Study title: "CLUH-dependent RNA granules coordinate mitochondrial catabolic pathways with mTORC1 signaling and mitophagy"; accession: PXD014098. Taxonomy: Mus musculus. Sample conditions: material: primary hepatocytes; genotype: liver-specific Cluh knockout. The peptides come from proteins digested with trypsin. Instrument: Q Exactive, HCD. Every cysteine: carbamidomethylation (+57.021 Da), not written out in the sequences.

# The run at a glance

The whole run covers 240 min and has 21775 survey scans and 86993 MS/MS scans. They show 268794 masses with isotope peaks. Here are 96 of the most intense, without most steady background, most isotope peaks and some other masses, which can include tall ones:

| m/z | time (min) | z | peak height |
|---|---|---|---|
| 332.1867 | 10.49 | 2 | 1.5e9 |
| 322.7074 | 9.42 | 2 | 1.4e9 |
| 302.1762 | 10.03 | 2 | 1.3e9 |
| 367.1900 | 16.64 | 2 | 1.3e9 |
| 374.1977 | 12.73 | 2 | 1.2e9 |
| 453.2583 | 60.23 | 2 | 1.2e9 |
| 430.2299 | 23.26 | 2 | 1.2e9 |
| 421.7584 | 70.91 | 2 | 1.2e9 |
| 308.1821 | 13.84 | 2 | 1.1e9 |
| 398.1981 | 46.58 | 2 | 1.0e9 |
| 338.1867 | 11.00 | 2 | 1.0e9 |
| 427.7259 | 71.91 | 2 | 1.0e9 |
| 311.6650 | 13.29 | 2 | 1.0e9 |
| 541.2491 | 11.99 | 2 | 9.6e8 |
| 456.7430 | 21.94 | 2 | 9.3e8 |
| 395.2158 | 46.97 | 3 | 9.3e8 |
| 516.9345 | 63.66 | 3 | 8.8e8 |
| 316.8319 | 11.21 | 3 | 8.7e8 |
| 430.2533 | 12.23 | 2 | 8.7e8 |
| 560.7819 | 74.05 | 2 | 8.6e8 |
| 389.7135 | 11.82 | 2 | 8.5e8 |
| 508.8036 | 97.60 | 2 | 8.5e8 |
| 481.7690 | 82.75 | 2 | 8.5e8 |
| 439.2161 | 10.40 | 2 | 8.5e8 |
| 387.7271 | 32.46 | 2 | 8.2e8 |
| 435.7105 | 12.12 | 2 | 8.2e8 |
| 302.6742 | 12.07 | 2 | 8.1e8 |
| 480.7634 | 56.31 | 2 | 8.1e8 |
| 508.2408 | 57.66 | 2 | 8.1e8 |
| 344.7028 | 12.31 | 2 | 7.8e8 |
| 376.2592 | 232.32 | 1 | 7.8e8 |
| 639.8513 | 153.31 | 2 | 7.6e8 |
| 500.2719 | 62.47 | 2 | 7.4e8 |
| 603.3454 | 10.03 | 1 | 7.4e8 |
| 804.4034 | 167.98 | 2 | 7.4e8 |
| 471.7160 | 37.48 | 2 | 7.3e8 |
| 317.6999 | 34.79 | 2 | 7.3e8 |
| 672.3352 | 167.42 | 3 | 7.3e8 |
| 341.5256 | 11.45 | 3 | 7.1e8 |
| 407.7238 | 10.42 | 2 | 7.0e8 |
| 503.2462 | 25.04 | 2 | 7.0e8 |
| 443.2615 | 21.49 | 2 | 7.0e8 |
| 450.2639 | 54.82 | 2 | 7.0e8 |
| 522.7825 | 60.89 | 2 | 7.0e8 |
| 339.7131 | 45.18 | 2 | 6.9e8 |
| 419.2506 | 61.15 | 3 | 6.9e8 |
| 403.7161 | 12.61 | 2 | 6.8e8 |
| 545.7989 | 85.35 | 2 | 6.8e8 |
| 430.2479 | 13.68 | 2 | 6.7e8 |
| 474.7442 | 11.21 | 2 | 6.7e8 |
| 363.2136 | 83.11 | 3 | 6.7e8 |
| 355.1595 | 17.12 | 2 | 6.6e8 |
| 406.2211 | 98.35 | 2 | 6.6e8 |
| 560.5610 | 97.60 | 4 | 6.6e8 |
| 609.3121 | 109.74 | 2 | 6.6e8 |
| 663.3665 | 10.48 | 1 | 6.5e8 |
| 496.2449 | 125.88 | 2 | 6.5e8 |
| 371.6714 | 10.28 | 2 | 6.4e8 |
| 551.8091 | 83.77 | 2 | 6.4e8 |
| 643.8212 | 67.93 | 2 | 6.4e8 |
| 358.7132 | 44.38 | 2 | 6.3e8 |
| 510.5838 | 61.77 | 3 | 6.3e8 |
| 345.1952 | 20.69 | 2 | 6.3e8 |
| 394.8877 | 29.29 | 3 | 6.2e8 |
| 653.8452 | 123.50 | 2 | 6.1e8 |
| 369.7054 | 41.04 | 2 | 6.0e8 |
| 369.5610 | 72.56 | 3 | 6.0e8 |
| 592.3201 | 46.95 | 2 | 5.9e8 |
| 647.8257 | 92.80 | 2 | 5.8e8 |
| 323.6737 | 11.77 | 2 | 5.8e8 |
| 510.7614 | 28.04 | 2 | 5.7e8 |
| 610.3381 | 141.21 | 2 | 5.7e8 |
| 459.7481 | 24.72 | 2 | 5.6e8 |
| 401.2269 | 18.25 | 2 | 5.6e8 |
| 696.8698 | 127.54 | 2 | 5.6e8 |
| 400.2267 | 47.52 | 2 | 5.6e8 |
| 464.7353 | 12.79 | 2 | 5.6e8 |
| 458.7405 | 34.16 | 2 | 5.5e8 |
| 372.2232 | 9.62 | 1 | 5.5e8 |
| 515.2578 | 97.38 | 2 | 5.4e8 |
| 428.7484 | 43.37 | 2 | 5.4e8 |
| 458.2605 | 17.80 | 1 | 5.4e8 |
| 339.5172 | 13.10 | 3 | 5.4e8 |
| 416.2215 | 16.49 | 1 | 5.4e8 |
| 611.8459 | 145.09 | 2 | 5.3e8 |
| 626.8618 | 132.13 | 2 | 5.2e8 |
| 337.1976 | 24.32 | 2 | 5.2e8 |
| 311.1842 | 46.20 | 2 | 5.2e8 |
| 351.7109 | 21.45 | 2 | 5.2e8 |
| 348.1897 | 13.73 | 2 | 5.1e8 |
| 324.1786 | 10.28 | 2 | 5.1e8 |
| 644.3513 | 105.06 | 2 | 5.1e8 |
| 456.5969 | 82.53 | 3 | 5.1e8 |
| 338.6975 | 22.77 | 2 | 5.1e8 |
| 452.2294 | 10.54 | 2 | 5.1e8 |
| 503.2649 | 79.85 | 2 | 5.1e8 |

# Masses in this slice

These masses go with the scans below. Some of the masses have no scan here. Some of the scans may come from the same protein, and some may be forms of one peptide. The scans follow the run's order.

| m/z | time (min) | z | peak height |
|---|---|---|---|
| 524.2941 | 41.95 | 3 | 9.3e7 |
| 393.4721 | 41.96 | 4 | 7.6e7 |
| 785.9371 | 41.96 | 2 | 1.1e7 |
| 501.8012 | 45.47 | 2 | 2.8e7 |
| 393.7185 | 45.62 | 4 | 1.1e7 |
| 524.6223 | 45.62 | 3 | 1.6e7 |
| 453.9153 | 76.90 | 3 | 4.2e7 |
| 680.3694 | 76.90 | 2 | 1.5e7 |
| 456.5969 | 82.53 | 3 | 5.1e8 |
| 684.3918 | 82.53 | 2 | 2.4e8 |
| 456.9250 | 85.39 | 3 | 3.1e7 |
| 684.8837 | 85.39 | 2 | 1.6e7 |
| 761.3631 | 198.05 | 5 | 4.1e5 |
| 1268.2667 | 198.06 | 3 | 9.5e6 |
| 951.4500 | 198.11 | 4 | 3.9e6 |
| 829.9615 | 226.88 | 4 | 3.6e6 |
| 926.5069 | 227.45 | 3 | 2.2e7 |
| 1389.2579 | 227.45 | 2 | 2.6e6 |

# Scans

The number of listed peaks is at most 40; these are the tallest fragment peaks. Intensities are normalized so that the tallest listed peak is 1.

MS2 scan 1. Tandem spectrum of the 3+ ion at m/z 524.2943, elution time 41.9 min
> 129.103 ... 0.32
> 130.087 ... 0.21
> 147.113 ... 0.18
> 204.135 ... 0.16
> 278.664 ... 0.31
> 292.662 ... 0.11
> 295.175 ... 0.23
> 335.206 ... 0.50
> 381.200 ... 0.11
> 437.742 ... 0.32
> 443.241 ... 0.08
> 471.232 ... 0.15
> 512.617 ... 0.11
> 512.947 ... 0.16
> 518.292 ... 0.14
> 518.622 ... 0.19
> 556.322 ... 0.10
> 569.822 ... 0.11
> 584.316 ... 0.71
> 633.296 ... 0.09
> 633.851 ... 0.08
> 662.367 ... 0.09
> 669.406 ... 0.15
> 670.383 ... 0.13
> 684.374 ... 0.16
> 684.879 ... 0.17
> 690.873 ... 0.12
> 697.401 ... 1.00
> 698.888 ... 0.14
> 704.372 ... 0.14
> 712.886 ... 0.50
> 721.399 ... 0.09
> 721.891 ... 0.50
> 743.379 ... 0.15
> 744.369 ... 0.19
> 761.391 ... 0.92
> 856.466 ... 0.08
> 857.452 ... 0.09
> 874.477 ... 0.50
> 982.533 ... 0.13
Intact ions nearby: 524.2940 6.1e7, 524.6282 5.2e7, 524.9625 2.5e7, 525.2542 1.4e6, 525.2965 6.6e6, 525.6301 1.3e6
Top candidate: GQRELIIGDRQTGK - 0.99
Source protein: ATP synthase F(1) complex subunit alpha, mitochondrial (Atp5f1a, Q03265)
Fragment assignments:
> 129.103 ... 0.32 [y(1)-H2O+]
> 130.087 ... 0.21 [y(1)-NH3+]
> 147.113 ... 0.18 [y(1)+]
> 204.135 ... 0.16 [y(2)+]
> 278.664 ... 0.31 [?]
> 292.662 ... 0.11 [b(5)++]
> 295.175 ... 0.23 [y(5)++]
> 335.206 ... 0.50 [?]
> 381.200 ... 0.11 [y(7)++]
> 437.742 ... 0.32 [y(8)++]
> 443.241 ... 0.08 [a(4)+]
> 471.232 ... 0.15 [b(4)+]
> 512.617 ... 0.11 [?]
> 512.947 ... 0.16 [?]
> 518.292 ... 0.14 [parent-H2O+++]
> 518.622 ... 0.19 [parent-NH3+++]
> 556.322 ... 0.10 [a(5)+]
> 569.822 ... 0.11 [b(10)++]
> 584.316 ... 0.71 [b(5)+]
> 633.296 ... 0.09 [?]
> 633.851 ... 0.08 [b(11)++]
> 662.367 ... 0.09 [?]
> 669.406 ... 0.15 [a(6)+]
> 670.383 ... 0.13 [?]
> 684.374 ... 0.16 [b(12)++]
> 684.879 ... 0.17 [y(12)-NH3++]
> 690.873 ... 0.12 [?]
> 697.401 ... 1.00 [b(6)+]
> 698.888 ... 0.14 [?]
> 704.372 ... 0.14 [y(6)+]
> 712.886 ... 0.50 [b(13)++]
> 721.399 ... 0.09 [?]
> 721.891 ... 0.50 [?]
> 743.379 ... 0.15 [y(7)-H2O+]
> 744.369 ... 0.19 [y(7)-NH3+]
> 761.391 ... 0.92 [y(7)+]
> 856.466 ... 0.08 [y(8)-H2O+]
> 857.452 ... 0.09 [y(8)-NH3+]
> 874.477 ... 0.50 [y(8)+]
> 982.533 ... 0.13 [b(9)+]

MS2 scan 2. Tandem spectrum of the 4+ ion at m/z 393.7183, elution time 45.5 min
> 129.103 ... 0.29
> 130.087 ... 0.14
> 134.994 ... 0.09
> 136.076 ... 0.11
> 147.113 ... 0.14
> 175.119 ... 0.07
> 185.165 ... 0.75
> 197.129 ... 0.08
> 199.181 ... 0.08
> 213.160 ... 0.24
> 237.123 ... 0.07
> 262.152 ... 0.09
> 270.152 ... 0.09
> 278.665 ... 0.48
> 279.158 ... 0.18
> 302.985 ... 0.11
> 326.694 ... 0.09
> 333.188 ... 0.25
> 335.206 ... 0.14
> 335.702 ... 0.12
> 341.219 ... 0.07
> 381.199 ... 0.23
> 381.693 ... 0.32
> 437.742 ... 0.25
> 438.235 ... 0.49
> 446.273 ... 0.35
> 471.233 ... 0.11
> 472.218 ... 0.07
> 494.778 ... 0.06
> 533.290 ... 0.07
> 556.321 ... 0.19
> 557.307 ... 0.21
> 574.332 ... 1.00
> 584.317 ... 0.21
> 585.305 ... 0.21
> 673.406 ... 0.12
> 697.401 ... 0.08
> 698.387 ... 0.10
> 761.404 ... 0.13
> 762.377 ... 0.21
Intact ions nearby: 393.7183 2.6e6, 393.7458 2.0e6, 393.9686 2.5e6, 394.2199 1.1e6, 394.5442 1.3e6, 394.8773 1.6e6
Relative to scan 1, the neutral mass is about 0.98 Da heavier. Recurring here: scan 1's b(4)+, b(5)+, b(6)+ and y(1)+. Shifted by that mass, divided by the ion's charge: scan 1's y(7)+ to 762.38, y(7)++ to 381.69, y(8)++ to 438.24.
Top candidate: GQRELIIGDRQ[+0.9840]TGK - 0.80; or none of these - 0.20
Source protein: ATP synthase F(1) complex subunit alpha, mitochondrial (Atp5f1a, Q03265), if the peptide is right
Fragment assignments:
> 129.103 ... 0.29 [y(1)-H2O+]
> 130.087 ... 0.14 [y(1)-NH3+]
> 134.994 ... 0.09 [?]
> 136.076 ... 0.11 [?]
> 147.113 ... 0.14 [y(1)+]
> 175.119 ... 0.07 [?]
> 185.165 ... 0.75 [?]
> 197.129 ... 0.08 [?]
> 199.181 ... 0.08 [?]
> 213.160 ... 0.24 [?]
> 237.123 ... 0.07 [?]
> 262.152 ... 0.09 [?]
> 270.152 ... 0.09 [?]
> 278.665 ... 0.48 [?]
> 279.158 ... 0.18 [?]
> 302.985 ... 0.11 [?]
> 326.694 ... 0.09 [?]
> 333.188 ... 0.25 [?]
> 335.206 ... 0.14 [?]
> 335.702 ... 0.12 [?]
> 341.219 ... 0.07 [?]
> 381.199 ... 0.23 [?]
> 381.693 ... 0.32 [y(7)++]
> 437.742 ... 0.25 [?]
> 438.235 ... 0.49 [y(8)++]
> 446.273 ... 0.35 [?]
> 471.233 ... 0.11 [b(4)+]
> 472.218 ... 0.07 [?]
> 494.778 ... 0.06 [y(9)++]
> 533.290 ... 0.07 [?]
> 556.321 ... 0.19 [a(5)+]
> 557.307 ... 0.21 [?]
> 574.332 ... 1.00 [?]
> 584.317 ... 0.21 [b(5)+]
> 585.305 ... 0.21 [?]
> 673.406 ... 0.12 [?]
> 697.401 ... 0.08 [b(6)+]
> 698.387 ... 0.10 [?]
> 761.404 ... 0.13 [?]
> 762.377 ... 0.21 [y(7)+]

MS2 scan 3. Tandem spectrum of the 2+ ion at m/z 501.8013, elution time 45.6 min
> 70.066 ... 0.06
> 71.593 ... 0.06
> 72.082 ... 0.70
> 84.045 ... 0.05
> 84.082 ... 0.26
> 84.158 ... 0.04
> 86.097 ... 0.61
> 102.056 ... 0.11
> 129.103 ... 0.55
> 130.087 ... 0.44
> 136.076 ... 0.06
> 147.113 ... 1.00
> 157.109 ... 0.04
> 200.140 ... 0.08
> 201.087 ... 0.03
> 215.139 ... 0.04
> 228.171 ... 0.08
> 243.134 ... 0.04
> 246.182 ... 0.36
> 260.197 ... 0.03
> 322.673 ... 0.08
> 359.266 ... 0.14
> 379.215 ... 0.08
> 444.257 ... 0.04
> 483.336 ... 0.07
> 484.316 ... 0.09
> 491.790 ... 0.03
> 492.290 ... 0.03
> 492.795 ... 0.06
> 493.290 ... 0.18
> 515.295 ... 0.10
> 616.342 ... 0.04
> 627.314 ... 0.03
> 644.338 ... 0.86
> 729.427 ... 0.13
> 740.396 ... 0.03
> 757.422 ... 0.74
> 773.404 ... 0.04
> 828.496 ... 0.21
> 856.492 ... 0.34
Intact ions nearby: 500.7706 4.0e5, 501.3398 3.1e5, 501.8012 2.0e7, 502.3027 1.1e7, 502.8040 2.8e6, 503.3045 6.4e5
Top candidate: RSTVAQ[+0.9840]LVK - 0.99
Source protein: ATP synthase F(1) complex subunit alpha, mitochondrial (Atp5f1a, Q03265)
Fragment assignments:
> 70.066 ... 0.06 [?]
> 71.593 ... 0.06 [?]
> 72.082 ... 0.70 [Imm-V]
> 84.045 ... 0.05 [?]
> 84.082 ... 0.26 [Imm-K-NH3]
> 84.158 ... 0.04 [?]
> 86.097 ... 0.61 [Imm-L/I]
> 102.056 ... 0.11 [?]
> 129.103 ... 0.55 [y(1)-H2O+]
> 130.087 ... 0.44 [y(1)-NH3+]
> 136.076 ... 0.06 [?]
> 147.113 ... 1.00 [y(1)+]
> 157.109 ... 0.04 [?]
> 200.140 ... 0.08 [?]
> 201.087 ... 0.03 [AQ[+0.9840] internal]
> 215.139 ... 0.04 [Q[+0.9840]L-CO internal]
> 228.171 ... 0.08 [y(2)-H2O+]
> 243.134 ... 0.04 [Q[+0.9840]L internal]
> 246.182 ... 0.36 [y(2)+]
> 260.197 ... 0.03 [?]
> 322.673 ... 0.08 [b(6)++]
> 359.266 ... 0.14 [y(3)+]
> 379.215 ... 0.08 [b(7)++]
> 444.257 ... 0.04 [b(4)+]
> 483.336 ... 0.07 [?]
> 484.316 ... 0.09 [?]
> 491.790 ... 0.03 [?]
> 492.290 ... 0.03 [?]
> 492.795 ... 0.06 [parent-H2O++]
> 493.290 ... 0.18 [parent-NH3++]
> 515.295 ... 0.10 [b(5)+]
> 616.342 ... 0.04 [a(6)+]
> 627.314 ... 0.03 [b(6)-NH3+]
> 644.338 ... 0.86 [b(6)+]
> 729.427 ... 0.13 [a(7)+]
> 740.396 ... 0.03 [b(7)-NH3+]
> 757.422 ... 0.74 [b(7)+]
> 773.404 ... 0.04 [?]
> 828.496 ... 0.21 [a(8)+]
> 856.492 ... 0.34 [b(8)+]

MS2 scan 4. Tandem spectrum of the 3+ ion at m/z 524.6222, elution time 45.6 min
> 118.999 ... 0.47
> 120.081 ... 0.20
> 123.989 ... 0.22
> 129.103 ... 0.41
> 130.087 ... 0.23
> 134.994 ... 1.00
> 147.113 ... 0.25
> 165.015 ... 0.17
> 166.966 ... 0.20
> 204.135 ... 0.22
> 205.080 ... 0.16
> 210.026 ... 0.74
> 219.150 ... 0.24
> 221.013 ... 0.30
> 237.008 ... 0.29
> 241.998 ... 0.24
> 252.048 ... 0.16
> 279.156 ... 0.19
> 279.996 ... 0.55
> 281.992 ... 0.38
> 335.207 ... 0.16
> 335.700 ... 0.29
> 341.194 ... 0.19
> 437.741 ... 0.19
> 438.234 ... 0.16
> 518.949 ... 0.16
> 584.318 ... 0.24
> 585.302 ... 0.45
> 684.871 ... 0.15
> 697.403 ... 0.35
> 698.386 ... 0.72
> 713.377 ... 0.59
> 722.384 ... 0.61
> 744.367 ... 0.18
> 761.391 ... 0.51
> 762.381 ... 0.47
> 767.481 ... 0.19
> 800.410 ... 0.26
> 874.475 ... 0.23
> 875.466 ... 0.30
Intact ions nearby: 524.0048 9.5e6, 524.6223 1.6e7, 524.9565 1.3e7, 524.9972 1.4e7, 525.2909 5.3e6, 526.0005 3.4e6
Compared with scan 1, the neutral mass is about 0.98 Da heavier. The peaks in common include scan 1's y(1)+, y(2)+, y(7)+, y(8)+ and y(8)++. Shifted by that mass, divided by the ion's charge: scan 1's b(5)+ to 585.30, b(6)+ to 698.39, b(12)++ to 684.87, b(13)++ to 713.38.
Top candidate: GQ[+0.9840]RELIIGDRQTGK - 0.80; or none of these - 0.20
Source protein: ATP synthase F(1) complex subunit alpha, mitochondrial (Atp5f1a, Q03265), if the peptide is right
Fragment assignments:
> 118.999 ... 0.47 [?]
> 120.081 ... 0.20 [?]
> 123.989 ... 0.22 [?]
> 129.103 ... 0.41 [y(1)-H2O+]
> 130.087 ... 0.23 [y(1)-NH3+]
> 134.994 ... 1.00 [?]
> 147.113 ... 0.25 [y(1)+]
> 165.015 ... 0.17 [?]
> 166.966 ... 0.20 [?]
> 204.135 ... 0.22 [y(2)+]
> 205.080 ... 0.16 [?]
> 210.026 ... 0.74 [?]
> 219.150 ... 0.24 [?]
> 221.013 ... 0.30 [?]
> 237.008 ... 0.29 [?]
> 241.998 ... 0.24 [?]
> 252.048 ... 0.16 [?]
> 279.156 ... 0.19 [?]
> 279.996 ... 0.55 [?]
> 281.992 ... 0.38 [?]
> 335.207 ... 0.16 [?]
> 335.700 ... 0.29 [?]
> 341.194 ... 0.19 [?]
> 437.741 ... 0.19 [y(8)++]
> 438.234 ... 0.16 [?]
> 518.949 ... 0.16 [parent-NH3+++]
> 584.318 ... 0.24 [?]
> 585.302 ... 0.45 [b(5)+]
> 684.871 ... 0.15 [b(12)++]
> 697.403 ... 0.35 [?]
> 698.386 ... 0.72 [b(6)+]
> 713.377 ... 0.59 [b(13)++]
> 722.384 ... 0.61 [?]
> 744.367 ... 0.18 [y(7)-NH3+]
> 761.391 ... 0.51 [y(7)+]
> 762.381 ... 0.47 [?]
> 767.481 ... 0.19 [?]
> 800.410 ... 0.26 [?]
> 874.475 ... 0.23 [y(8)+]
> 875.466 ... 0.30 [?]

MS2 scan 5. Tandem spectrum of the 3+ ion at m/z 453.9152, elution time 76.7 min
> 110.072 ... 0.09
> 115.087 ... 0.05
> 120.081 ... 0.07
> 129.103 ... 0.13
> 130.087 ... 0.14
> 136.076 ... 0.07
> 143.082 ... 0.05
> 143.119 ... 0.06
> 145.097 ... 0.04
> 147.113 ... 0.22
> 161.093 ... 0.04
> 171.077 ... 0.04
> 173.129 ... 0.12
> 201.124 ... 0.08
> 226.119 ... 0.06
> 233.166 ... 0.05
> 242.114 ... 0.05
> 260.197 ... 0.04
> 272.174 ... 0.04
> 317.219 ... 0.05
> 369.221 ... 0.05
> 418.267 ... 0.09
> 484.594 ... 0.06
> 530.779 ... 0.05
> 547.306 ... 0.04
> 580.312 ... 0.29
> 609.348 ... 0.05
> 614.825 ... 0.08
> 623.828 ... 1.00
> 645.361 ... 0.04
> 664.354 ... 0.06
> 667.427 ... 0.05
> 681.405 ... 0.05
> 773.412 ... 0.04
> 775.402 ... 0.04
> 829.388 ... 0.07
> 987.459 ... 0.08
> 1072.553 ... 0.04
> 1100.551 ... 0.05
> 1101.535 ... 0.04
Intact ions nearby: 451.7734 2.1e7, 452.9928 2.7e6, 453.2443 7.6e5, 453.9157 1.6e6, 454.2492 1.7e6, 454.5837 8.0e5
Top candidate: ISVREPMQ[+0.9840]TGIK - 0.98
Source protein: ATP synthase F(1) complex subunit alpha, mitochondrial (Atp5f1a, Q03265)
Fragment assignments:
> 110.072 ... 0.09 [?]
> 115.087 ... 0.05 [?]
> 120.081 ... 0.07 [?]
> 129.103 ... 0.13 [y(1)-H2O+]
> 130.087 ... 0.14 [y(1)-NH3+]
> 136.076 ... 0.07 [?]
> 143.082 ... 0.05 [?]
> 143.119 ... 0.06 [?]
> 145.097 ... 0.04 [?]
> 147.113 ... 0.22 [y(1)+]
> 161.093 ... 0.04 [?]
> 171.077 ... 0.04 [?]
> 173.129 ... 0.12 [a(2)+]
> 201.124 ... 0.08 [b(2)+]
> 226.119 ... 0.06 [?]
> 233.166 ... 0.05 [?]
> 242.114 ... 0.05 [?]
> 260.197 ... 0.04 [y(2)+]
> 272.174 ... 0.04 [?]
> 317.219 ... 0.05 [y(3)+]
> 369.221 ... 0.05 [?]
> 418.267 ... 0.09 [y(4)+]
> 484.594 ... 0.06 [?]
> 530.779 ... 0.05 [y(9)++]
> 547.306 ... 0.04 [y(5)+]
> 580.312 ... 0.29 [y(10)++]
> 609.348 ... 0.05 [?]
> 614.825 ... 0.08 [y(11)-H2O++]
> 623.828 ... 1.00 [y(11)++]
> 645.361 ... 0.04 [?]
> 664.354 ... 0.06 [?]
> 667.427 ... 0.05 [?]
> 681.405 ... 0.05 [?]
> 773.412 ... 0.04 [?]
> 775.402 ... 0.04 [y(7)+]
> 829.388 ... 0.07 [?]
> 987.459 ... 0.08 [?]
> 1072.553 ... 0.04 [a(10)+]
> 1100.551 ... 0.05 [b(10)+]
> 1101.535 ... 0.04 [?]

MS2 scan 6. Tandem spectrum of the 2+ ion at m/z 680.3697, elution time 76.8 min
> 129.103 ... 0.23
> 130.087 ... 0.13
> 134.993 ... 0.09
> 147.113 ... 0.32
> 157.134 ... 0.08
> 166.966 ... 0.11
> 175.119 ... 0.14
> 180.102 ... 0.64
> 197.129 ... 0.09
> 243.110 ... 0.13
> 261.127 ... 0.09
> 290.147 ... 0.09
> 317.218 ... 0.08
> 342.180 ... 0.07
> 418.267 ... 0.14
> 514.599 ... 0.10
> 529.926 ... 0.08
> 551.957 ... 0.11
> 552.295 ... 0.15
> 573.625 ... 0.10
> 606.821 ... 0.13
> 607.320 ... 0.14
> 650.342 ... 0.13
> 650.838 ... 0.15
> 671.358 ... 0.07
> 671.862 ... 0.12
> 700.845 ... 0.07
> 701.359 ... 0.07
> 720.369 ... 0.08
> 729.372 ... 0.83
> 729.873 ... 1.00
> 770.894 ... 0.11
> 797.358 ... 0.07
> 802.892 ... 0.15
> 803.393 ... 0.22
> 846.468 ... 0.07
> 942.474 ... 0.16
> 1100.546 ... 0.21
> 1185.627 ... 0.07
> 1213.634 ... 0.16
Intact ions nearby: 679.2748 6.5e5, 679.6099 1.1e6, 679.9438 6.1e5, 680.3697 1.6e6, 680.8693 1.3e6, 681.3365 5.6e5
The same neutral mass as scan 5, at another charge and at about the same time. The peaks in common include that scan's b(10)+, y(1)+, y(3)+ and y(4)+.
Top candidate: ISVREPMQ[+0.9840]TGIK - 0.75; or none of these - 0.25
Source protein: ATP synthase F(1) complex subunit alpha, mitochondrial (Atp5f1a, Q03265), if the peptide is right
Fragment assignments:
> 129.103 ... 0.23 [y(1)-H2O+]
> 130.087 ... 0.13 [y(1)-NH3+]
> 134.993 ... 0.09 [?]
> 147.113 ... 0.32 [y(1)+]
> 157.134 ... 0.08 [?]
> 166.966 ... 0.11 [?]
> 175.119 ... 0.14 [?]
> 180.102 ... 0.64 [?]
> 197.129 ... 0.09 [?]
> 243.110 ... 0.13 [?]
> 261.127 ... 0.09 [?]
> 290.147 ... 0.09 [?]
> 317.218 ... 0.08 [y(3)+]
> 342.180 ... 0.07 [?]
> 418.267 ... 0.14 [y(4)+]
> 514.599 ... 0.10 [?]
> 529.926 ... 0.08 [?]
> 551.957 ... 0.11 [?]
> 552.295 ... 0.15 [?]
> 573.625 ... 0.10 [?]
> 606.821 ... 0.13 [?]
> 607.320 ... 0.14 [b(11)++]
> 650.342 ... 0.13 [?]
> 650.838 ... 0.15 [?]
> 671.358 ... 0.07 [parent-H2O++]
> 671.862 ... 0.12 [parent-NH3++]
> 700.845 ... 0.07 [?]
> 701.359 ... 0.07 [?]
> 720.369 ... 0.08 [?]
> 729.372 ... 0.83 [?]
> 729.873 ... 1.00 [?]
> 770.894 ... 0.11 [?]
> 797.358 ... 0.07 [?]
> 802.892 ... 0.15 [?]
> 803.393 ... 0.22 [?]
> 846.468 ... 0.07 [?]
> 942.474 ... 0.16 [b(8)+]
> 1100.546 ... 0.21 [b(10)+]
> 1185.627 ... 0.07 [a(11)+]
> 1213.634 ... 0.16 [b(11)+]

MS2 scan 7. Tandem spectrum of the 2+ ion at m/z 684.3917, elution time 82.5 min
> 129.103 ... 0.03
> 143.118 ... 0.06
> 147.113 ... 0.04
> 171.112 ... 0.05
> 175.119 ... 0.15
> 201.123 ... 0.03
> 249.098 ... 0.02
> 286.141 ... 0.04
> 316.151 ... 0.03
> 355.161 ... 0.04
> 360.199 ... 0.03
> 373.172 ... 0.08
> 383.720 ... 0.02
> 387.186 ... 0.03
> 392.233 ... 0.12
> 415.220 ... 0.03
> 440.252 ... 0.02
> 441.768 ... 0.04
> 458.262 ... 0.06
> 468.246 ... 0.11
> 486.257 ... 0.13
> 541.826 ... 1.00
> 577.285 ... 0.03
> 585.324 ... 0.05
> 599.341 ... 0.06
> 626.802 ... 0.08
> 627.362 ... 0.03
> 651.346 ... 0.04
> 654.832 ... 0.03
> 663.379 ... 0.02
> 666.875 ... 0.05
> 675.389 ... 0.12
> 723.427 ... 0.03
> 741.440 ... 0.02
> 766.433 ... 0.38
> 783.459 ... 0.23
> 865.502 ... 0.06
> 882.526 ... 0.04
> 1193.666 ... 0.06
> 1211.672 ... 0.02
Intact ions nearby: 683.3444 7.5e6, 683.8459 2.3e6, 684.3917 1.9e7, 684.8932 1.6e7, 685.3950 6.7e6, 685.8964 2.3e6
Top candidate: AVDSLVPIGRGQR - 0.99
Source protein: ATP synthase F(1) complex subunit alpha, mitochondrial (Atp5f1a, Q03265)
Fragment assignments:
> 129.103 ... 0.03 [?]
> 143.118 ... 0.06 [a(2)+]
> 147.113 ... 0.04 [?]
> 171.112 ... 0.05 [b(2)+]
> 175.119 ... 0.15 [y(1)+]
> 201.123 ... 0.03 [SL internal]
> 249.098 ... 0.02 [?]
> 286.141 ... 0.04 [b(3)+]
> 316.151 ... 0.03 [DSL internal]
> 355.161 ... 0.04 [b(4)-H2O+]
> 360.199 ... 0.03 [y(3)+]
> 373.172 ... 0.08 [b(4)+]
> 383.720 ... 0.02 [y(7)-NH3++]
> 387.186 ... 0.03 [?]
> 392.233 ... 0.12 [y(7)++]
> 415.220 ... 0.03 [VDSL internal]
> 440.252 ... 0.02 [?]
> 441.768 ... 0.04 [y(8)++]
> 458.262 ... 0.06 [a(5)+]
> 468.246 ... 0.11 [b(5)-H2O+]
> 486.257 ... 0.13 [b(5)+]
> 541.826 ... 1.00 [y(10)++]
> 577.285 ... 0.03 [?]
> 585.324 ... 0.05 [b(6)+]
> 599.341 ... 0.06 [y(11)++]
> 626.802 ... 0.08 [?]
> 627.362 ... 0.03 [?]
> 651.346 ... 0.04 [?]
> 654.832 ... 0.03 [?]
> 663.379 ... 0.02 [?]
> 666.875 ... 0.05 [?]
> 675.389 ... 0.12 [parent-H2O++]
> 723.427 ... 0.03 [?]
> 741.440 ... 0.02 [?]
> 766.433 ... 0.38 [y(7)-NH3+]
> 783.459 ... 0.23 [y(7)+]
> 865.502 ... 0.06 [y(8)-NH3+]
> 882.526 ... 0.04 [y(8)+]
> 1193.666 ... 0.06 [b(12)+]
> 1211.672 ... 0.02 [?]

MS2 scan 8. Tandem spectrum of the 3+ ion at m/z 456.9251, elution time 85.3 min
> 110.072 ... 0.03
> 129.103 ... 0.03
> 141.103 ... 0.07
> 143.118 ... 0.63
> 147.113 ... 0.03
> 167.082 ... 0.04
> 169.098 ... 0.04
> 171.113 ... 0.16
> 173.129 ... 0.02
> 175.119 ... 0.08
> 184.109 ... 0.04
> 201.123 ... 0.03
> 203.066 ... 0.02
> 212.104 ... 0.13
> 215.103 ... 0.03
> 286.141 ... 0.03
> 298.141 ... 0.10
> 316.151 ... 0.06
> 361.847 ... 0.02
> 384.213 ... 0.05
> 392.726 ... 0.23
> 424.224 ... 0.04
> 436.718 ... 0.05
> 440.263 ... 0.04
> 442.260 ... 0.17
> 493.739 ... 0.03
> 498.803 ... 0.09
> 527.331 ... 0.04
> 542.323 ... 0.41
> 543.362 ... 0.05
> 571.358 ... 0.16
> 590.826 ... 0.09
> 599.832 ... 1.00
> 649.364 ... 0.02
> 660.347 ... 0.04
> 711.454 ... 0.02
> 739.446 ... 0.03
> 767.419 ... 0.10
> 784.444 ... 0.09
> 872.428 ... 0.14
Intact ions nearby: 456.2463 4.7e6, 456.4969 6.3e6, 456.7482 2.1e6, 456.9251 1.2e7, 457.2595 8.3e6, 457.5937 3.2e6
Against scan 7, this peptide measures about 0.98 Da heavier. Recurring here: that scan's b(2)+, b(3)+ and y(1)+. Moved by the same mass, divided by the ion's charge: that scan's y(7)+ to 784.44, y(7)++ to 392.73, y(8)++ to 442.26, y(10)++ to 542.32, y(11)++ to 599.83.
Top candidate: AVDSLVPIGRGQ[+0.9840]R - 0.90
Source protein: ATP synthase F(1) complex subunit alpha, mitochondrial (Atp5f1a, Q03265)
Fragment assignments:
> 110.072 ... 0.03 [?]
> 129.103 ... 0.03 [?]
> 141.103 ... 0.07 [?]
> 143.118 ... 0.63 [a(2)+]
> 147.113 ... 0.03 [?]
> 167.082 ... 0.04 [?]
> 169.098 ... 0.04 [?]
> 171.113 ... 0.16 [b(2)+]
> 173.129 ... 0.02 [SL-CO internal]
> 175.119 ... 0.08 [y(1)+]
> 184.109 ... 0.04 [?]
> 201.123 ... 0.03 [SL internal]
> 203.066 ... 0.02 [DS internal]
> 212.104 ... 0.13 [?]
> 215.103 ... 0.03 [VD internal]
> 286.141 ... 0.03 [b(3)+]
> 298.141 ... 0.10 [DSL-H2O internal]
> 316.151 ... 0.06 [DSL internal]
> 361.847 ... 0.02 [?]
> 384.213 ... 0.05 [y(7)-NH3++]
> 392.726 ... 0.23 [y(7)++]
> 424.224 ... 0.04 [?]
> 436.718 ... 0.05 [?]
> 440.263 ... 0.04 [?]
> 442.260 ... 0.17 [y(8)++]
> 493.739 ... 0.03 [?]
> 498.803 ... 0.09 [y(9)++]
> 527.331 ... 0.04 [?]
> 542.323 ... 0.41 [y(10)++]
> 543.362 ... 0.05 [?]
> 571.358 ... 0.16 [?]
> 590.826 ... 0.09 [y(11)-H2O++]
> 599.832 ... 1.00 [y(11)++]
> 649.364 ... 0.02 [y(12)++]
> 660.347 ... 0.04 [?]
> 711.454 ... 0.02 [?]
> 739.446 ... 0.03 [?]
> 767.419 ... 0.10 [y(7)-NH3+]
> 784.444 ... 0.09 [y(7)+]
> 872.428 ... 0.14 [?]

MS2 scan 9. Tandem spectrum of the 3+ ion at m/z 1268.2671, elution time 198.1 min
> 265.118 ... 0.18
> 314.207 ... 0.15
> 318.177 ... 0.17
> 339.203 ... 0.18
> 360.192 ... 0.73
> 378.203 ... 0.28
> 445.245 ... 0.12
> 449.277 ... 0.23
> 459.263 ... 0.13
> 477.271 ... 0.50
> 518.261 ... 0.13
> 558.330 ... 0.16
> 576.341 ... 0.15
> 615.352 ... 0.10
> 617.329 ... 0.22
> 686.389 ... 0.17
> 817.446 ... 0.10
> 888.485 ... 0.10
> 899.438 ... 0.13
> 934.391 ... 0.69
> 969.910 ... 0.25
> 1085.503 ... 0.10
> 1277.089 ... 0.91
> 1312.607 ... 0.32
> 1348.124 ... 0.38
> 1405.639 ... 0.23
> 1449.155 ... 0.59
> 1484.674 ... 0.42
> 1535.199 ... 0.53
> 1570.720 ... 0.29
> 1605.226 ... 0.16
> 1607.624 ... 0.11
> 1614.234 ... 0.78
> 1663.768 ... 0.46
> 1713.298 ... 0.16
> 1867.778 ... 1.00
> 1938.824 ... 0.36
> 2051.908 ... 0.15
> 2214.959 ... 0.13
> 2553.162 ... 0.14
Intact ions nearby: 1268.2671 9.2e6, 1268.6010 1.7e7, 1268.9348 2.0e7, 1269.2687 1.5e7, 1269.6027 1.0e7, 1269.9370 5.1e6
Top candidate: YTIVVSATASDAAPLQYLAPYSGCSMGEYFRDNGK - 0.99
Source protein: ATP synthase F(1) complex subunit alpha, mitochondrial (Atp5f1a, Q03265)
Fragment assignments:
> 265.118 ... 0.18 [b(2)+]
> 314.207 ... 0.15 [TIV internal]
> 318.177 ... 0.17 [y(3)+]
> 339.203 ... 0.18 [PLQ internal]
> 360.192 ... 0.73 [b(3)-H2O+]
> 378.203 ... 0.28 [b(3)+]
> 445.245 ... 0.12 [YLAP internal]
> 449.277 ... 0.23 [a(4)+]
> 459.263 ... 0.13 [b(4)-H2O+]
> 477.271 ... 0.50 [b(4)+]
> 518.261 ... 0.13 [?]
> 558.330 ... 0.16 [b(5)-H2O+]
> 576.341 ... 0.15 [b(5)+]
> 615.352 ... 0.10 [PLQYL internal]
> 617.329 ... 0.22 [?]
> 686.389 ... 0.17 [PLQYLA internal]
> 817.446 ... 0.10 [b(8)-H2O+]
> 888.485 ... 0.10 [b(9)-H2O+]
> 899.438 ... 0.13 [y(7)+]
> 934.391 ... 0.69 [y(16)++]
> 969.910 ... 0.25 [y(17)++]
> 1085.503 ... 0.10 [y(9)+]
> 1277.089 ... 0.91 [y(22)++]
> 1312.607 ... 0.32 [y(23)++]
> 1348.124 ... 0.38 [y(24)++]
> 1405.639 ... 0.23 [y(25)++]
> 1449.155 ... 0.59 [y(26)++]
> 1484.674 ... 0.42 [y(27)++]
> 1535.199 ... 0.53 [y(28)++]
> 1570.720 ... 0.29 [y(29)++]
> 1605.226 ... 0.16 [y(30)-H2O++]
> 1607.624 ... 0.11 [?]
> 1614.234 ... 0.78 [y(30)++]
> 1663.768 ... 0.46 [y(31)++]
> 1713.298 ... 0.16 [y(32)++]
> 1867.778 ... 1.00 [y(16)+]
> 1938.824 ... 0.36 [y(17)+]
> 2051.908 ... 0.15 [y(18)+]
> 2214.959 ... 0.13 [y(19)+]
> 2553.162 ... 0.14 [y(22)+]

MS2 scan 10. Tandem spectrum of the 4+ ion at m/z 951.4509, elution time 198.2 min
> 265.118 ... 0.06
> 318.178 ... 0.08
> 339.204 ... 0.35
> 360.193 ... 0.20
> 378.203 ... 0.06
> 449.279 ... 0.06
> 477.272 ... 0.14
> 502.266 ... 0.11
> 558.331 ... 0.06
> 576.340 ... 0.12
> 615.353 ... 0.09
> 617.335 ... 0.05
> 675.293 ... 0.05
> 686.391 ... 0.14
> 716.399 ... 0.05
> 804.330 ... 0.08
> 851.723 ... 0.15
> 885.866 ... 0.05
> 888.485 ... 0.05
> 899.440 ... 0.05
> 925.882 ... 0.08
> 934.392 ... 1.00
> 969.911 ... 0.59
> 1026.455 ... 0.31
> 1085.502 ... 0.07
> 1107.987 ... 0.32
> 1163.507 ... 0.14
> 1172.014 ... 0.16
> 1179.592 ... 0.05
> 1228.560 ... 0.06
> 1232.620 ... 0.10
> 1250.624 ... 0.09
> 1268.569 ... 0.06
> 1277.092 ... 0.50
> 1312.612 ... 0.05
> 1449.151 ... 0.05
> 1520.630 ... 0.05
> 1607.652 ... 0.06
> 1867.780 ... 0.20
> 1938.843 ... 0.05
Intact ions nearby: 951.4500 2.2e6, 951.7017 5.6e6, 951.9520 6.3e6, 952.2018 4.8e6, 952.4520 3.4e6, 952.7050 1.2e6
Same neutral mass as scan 9, in a different charge state and at about the same time. The peaks in common include scan 9's y(7)+, y(9)+, y(16)+, y(16)++, y(17)++, y(22)++, y(23)++ and y(26)++.
Top candidate: YTIVVSATASDAAPLQYLAPYSGCSMGEYFRDNGK - 0.99
Source protein: ATP synthase F(1) complex subunit alpha, mitochondrial (Atp5f1a, Q03265)
Fragment assignments:
> 265.118 ... 0.06 [b(2)+]
> 318.178 ... 0.08 [y(3)+]
> 339.204 ... 0.35 [PLQ internal]
> 360.193 ... 0.20 [b(3)-H2O+]
> 378.203 ... 0.06 [b(3)+]
> 449.279 ... 0.06 [a(4)+]
> 477.272 ... 0.14 [b(4)+]
> 502.266 ... 0.11 [PLQY internal]
> 558.331 ... 0.06 [b(5)-H2O+]
> 576.340 ... 0.12 [b(5)+]
> 615.353 ... 0.09 [PLQYL internal]
> 617.335 ... 0.05 [?]
> 675.293 ... 0.05 [?]
> 686.391 ... 0.14 [PLQYLA internal]
> 716.399 ... 0.05 [b(7)-H2O+]
> 804.330 ... 0.08 [y(14)++]
> 851.723 ... 0.15 [y(22)+++]
> 885.866 ... 0.05 [y(15)++]
> 888.485 ... 0.05 [b(9)-H2O+]
> 899.440 ... 0.05 [y(7)+]
> 925.882 ... 0.08 [y(16)-NH3++]
> 934.392 ... 1.00 [y(16)++]
> 969.911 ... 0.59 [y(17)++]
> 1026.455 ... 0.31 [y(18)++]
> 1085.502 ... 0.07 [y(9)+]
> 1107.987 ... 0.32 [y(19)++]
> 1163.507 ... 0.14 [y(20)-NH3++]
> 1172.014 ... 0.16 [y(20)++]
> 1179.592 ... 0.05 [b(12)+]
> 1228.560 ... 0.06 [y(21)++]
> 1232.620 ... 0.10 [b(13)-H2O+]
> 1250.624 ... 0.09 [b(13)+]
> 1268.569 ... 0.06 [y(22)-NH3++]
> 1277.092 ... 0.50 [y(22)++]
> 1312.612 ... 0.05 [y(23)++]
> 1449.151 ... 0.05 [y(26)++]
> 1520.630 ... 0.05 [y(13)+]
> 1607.652 ... 0.06 [y(14)+]
> 1867.780 ... 0.20 [y(16)+]
> 1938.843 ... 0.05 [?]

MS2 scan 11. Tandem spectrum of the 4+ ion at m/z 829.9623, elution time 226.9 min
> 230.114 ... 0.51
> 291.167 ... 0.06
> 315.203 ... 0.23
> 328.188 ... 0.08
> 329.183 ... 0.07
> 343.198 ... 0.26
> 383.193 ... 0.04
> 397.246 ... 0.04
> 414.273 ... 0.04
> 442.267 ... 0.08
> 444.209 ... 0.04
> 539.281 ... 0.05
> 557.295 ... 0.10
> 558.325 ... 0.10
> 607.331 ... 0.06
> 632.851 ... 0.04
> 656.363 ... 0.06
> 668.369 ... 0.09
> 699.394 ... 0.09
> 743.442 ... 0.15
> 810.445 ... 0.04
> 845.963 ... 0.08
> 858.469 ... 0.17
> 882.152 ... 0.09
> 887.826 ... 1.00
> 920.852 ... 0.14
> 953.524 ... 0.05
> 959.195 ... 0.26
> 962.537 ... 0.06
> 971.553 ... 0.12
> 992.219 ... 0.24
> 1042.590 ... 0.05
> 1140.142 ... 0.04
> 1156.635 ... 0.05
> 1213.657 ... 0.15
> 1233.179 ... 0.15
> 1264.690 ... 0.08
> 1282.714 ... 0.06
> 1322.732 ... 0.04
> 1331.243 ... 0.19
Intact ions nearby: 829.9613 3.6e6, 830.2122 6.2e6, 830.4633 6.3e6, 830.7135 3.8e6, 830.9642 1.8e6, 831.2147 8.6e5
Top candidate: TGAIVDVPVGEELLGRVVDALGNAIDGKGPIGSK - 0.99
Source protein: ATP synthase F(1) complex subunit alpha, mitochondrial (Atp5f1a, Q03265)
Fragment assignments:
> 230.114 ... 0.51 [b(3)+]
> 291.167 ... 0.06 [y(3)+]
> 315.203 ... 0.23 [a(4)+]
> 328.188 ... 0.08 [IVD internal]
> 329.183 ... 0.07 [?]
> 343.198 ... 0.26 [b(4)+]
> 383.193 ... 0.04 [PVGE internal]
> 397.246 ... 0.04 [?]
> 414.273 ... 0.04 [a(5)+]
> 442.267 ... 0.08 [b(5)+]
> 444.209 ... 0.04 [?]
> 539.281 ... 0.05 [b(6)-H2O+]
> 557.295 ... 0.10 [b(6)+]
> 558.325 ... 0.10 [y(6)+]
> 607.331 ... 0.06 [y(13)++]
> 632.851 ... 0.04 [?]
> 656.363 ... 0.06 [b(7)+]
> 668.369 ... 0.09 [?]
> 699.394 ... 0.09 [y(15)++]
> 743.442 ... 0.15 [y(8)+]
> 810.445 ... 0.04 [?]
> 845.963 ... 0.08 [?]
> 858.469 ... 0.17 [y(9)+]
> 882.152 ... 0.09 [?]
> 887.826 ... 1.00 [y(27)+++]
> 920.852 ... 0.14 [y(28)+++]
> 953.524 ... 0.05 [?]
> 959.195 ... 0.26 [y(29)+++]
> 962.537 ... 0.06 [y(20)++]
> 971.553 ... 0.12 [y(10)+]
> 992.219 ... 0.24 [y(30)+++]
> 1042.590 ... 0.05 [y(11)+]
> 1140.142 ... 0.04 [y(23)++]
> 1156.635 ... 0.05 [y(12)+]
> 1213.657 ... 0.15 [y(13)+]
> 1233.179 ... 0.15 [y(25)++]
> 1264.690 ... 0.08 [?]
> 1282.714 ... 0.06 [y(26)++]
> 1322.732 ... 0.04 [y(27)-NH3++]
> 1331.243 ... 0.19 [y(27)++]

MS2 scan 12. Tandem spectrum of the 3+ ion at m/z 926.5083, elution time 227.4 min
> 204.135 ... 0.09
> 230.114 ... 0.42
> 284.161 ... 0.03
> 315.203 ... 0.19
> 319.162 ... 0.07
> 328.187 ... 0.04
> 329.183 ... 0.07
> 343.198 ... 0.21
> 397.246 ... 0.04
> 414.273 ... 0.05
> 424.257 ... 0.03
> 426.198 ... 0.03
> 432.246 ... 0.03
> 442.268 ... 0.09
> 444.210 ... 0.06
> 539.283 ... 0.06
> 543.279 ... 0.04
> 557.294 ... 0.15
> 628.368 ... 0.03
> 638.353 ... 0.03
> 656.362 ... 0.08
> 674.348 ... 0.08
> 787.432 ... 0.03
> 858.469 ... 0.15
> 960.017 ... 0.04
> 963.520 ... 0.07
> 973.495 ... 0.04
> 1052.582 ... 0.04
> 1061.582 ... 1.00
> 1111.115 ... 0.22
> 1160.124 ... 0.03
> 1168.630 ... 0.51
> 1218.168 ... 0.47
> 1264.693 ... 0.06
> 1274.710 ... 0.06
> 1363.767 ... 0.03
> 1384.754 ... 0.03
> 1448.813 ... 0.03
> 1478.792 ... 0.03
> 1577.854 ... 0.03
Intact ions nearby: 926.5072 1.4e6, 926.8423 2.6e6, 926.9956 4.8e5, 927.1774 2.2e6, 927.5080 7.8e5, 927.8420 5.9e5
Compared with scan 11, the neutral mass is about 539.32 Da lighter. The peaks in common include that scan's b(3)+, b(4)+, b(5)+, b(6)+ and b(7)+. Moved by the same mass, divided by the ion's charge: that scan's y(10)+ to 432.25 (y(4)+ here), y(13)+ to 674.35 (y(7)+ here), y(25)++ to 963.52 (y(19)++ here), y(27)++ to 1061.58 (y(21)++ here).
Top candidate: TGAIVDVPVGEELLGRVVDALGNAIDGK - 0.99
Source protein: ATP synthase F(1) complex subunit alpha, mitochondrial (Atp5f1a, Q03265)
Fragment assignments:
> 204.135 ... 0.09 [y(2)+]
> 230.114 ... 0.42 [b(3)+]
> 284.161 ... 0.03 [?]
> 315.203 ... 0.19 [a(4)+]
> 319.162 ... 0.07 [y(3)+]
> 328.187 ... 0.04 [IVD internal]
> 329.183 ... 0.07 [?]
> 343.198 ... 0.21 [b(4)+]
> 397.246 ... 0.04 [?]
> 414.273 ... 0.05 [a(5)+]
> 424.257 ... 0.03 [b(5)-H2O+]
> 426.198 ... 0.03 [?]
> 432.246 ... 0.03 [y(4)+]
> 442.268 ... 0.09 [b(5)+]
> 444.210 ... 0.06 [?]
> 539.283 ... 0.06 [b(6)-H2O+]
> 543.279 ... 0.04 [?]
> 557.294 ... 0.15 [b(6)+]
> 628.368 ... 0.03 [a(7)+]
> 638.353 ... 0.03 [b(7)-H2O+]
> 656.362 ... 0.08 [b(7)+]
> 674.348 ... 0.08 [y(7)+]
> 787.432 ... 0.03 [y(8)+]
> 858.469 ... 0.15 [y(9)+]
> 960.017 ... 0.04 [?]
> 963.520 ... 0.07 [y(19)++]
> 973.495 ... 0.04 [y(10)+]
> 1052.582 ... 0.04 [b(21)++]
> 1061.582 ... 1.00 [y(21)++]
> 1111.115 ... 0.22 [y(22)++]
> 1160.124 ... 0.03 [y(23)-NH3++]
> 1168.630 ... 0.51 [y(23)++]
> 1218.168 ... 0.47 [y(24)++]
> 1264.693 ... 0.06 [?]
> 1274.710 ... 0.06 [y(25)++]
> 1363.767 ... 0.03 [?]
> 1384.754 ... 0.03 [y(14)+]
> 1448.813 ... 0.03 [?]
> 1478.792 ... 0.03 [?]
> 1577.854 ... 0.03 [?]

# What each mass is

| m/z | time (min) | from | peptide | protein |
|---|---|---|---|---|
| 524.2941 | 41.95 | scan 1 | GQRELIIGDRQTGK | Atp5f1a |
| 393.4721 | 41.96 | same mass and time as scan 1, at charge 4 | GQRELIIGDRQTGK | Atp5f1a |
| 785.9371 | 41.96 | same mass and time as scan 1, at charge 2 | GQRELIIGDRQTGK | Atp5f1a |
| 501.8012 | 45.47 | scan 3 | RSTVAQ[+0.9840]LVK | Atp5f1a |
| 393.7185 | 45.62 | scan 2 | GQRELIIGDRQ[+0.9840]TGK (uncertain) | Atp5f1a, if the peptide is right |
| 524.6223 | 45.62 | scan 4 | GQ[+0.9840]RELIIGDRQTGK (uncertain) | Atp5f1a, if the peptide is right |
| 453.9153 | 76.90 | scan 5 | ISVREPMQ[+0.9840]TGIK | Atp5f1a |
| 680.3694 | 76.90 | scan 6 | ISVREPMQ[+0.9840]TGIK (uncertain) | Atp5f1a, if the peptide is right |
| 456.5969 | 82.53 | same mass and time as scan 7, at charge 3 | AVDSLVPIGRGQR | Atp5f1a |
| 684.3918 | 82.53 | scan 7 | AVDSLVPIGRGQR | Atp5f1a |
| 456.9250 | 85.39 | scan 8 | AVDSLVPIGRGQ[+0.9840]R | Atp5f1a |
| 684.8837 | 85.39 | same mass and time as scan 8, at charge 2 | AVDSLVPIGRGQ[+0.9840]R | Atp5f1a |
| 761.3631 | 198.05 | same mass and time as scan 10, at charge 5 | YTIVVSATASDAAPLQYLAPYSGCSMGEYFRDNGK | Atp5f1a |
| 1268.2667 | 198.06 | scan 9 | YTIVVSATASDAAPLQYLAPYSGCSMGEYFRDNGK | Atp5f1a |
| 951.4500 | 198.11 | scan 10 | YTIVVSATASDAAPLQYLAPYSGCSMGEYFRDNGK | Atp5f1a |
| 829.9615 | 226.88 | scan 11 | TGAIVDVPVGEELLGRVVDALGNAIDGKGPIGSK | Atp5f1a |
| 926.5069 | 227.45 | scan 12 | TGAIVDVPVGEELLGRVVDALGNAIDGK | Atp5f1a |
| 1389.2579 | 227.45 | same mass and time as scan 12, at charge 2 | TGAIVDVPVGEELLGRVVDALGNAIDGK | Atp5f1a |

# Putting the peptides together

- Scans 1, 3, 5, 7, 8, 9, 10, 11 and 12: 7 peptides of ATP synthase F(1) complex subunit alpha, mitochondrial (Atp5f1a, Q03265). These scans cover residues 134-167, 183-218, 253-261 and 271-305 of its 553 residues. Scans 2, 4 and 6 may belong here too.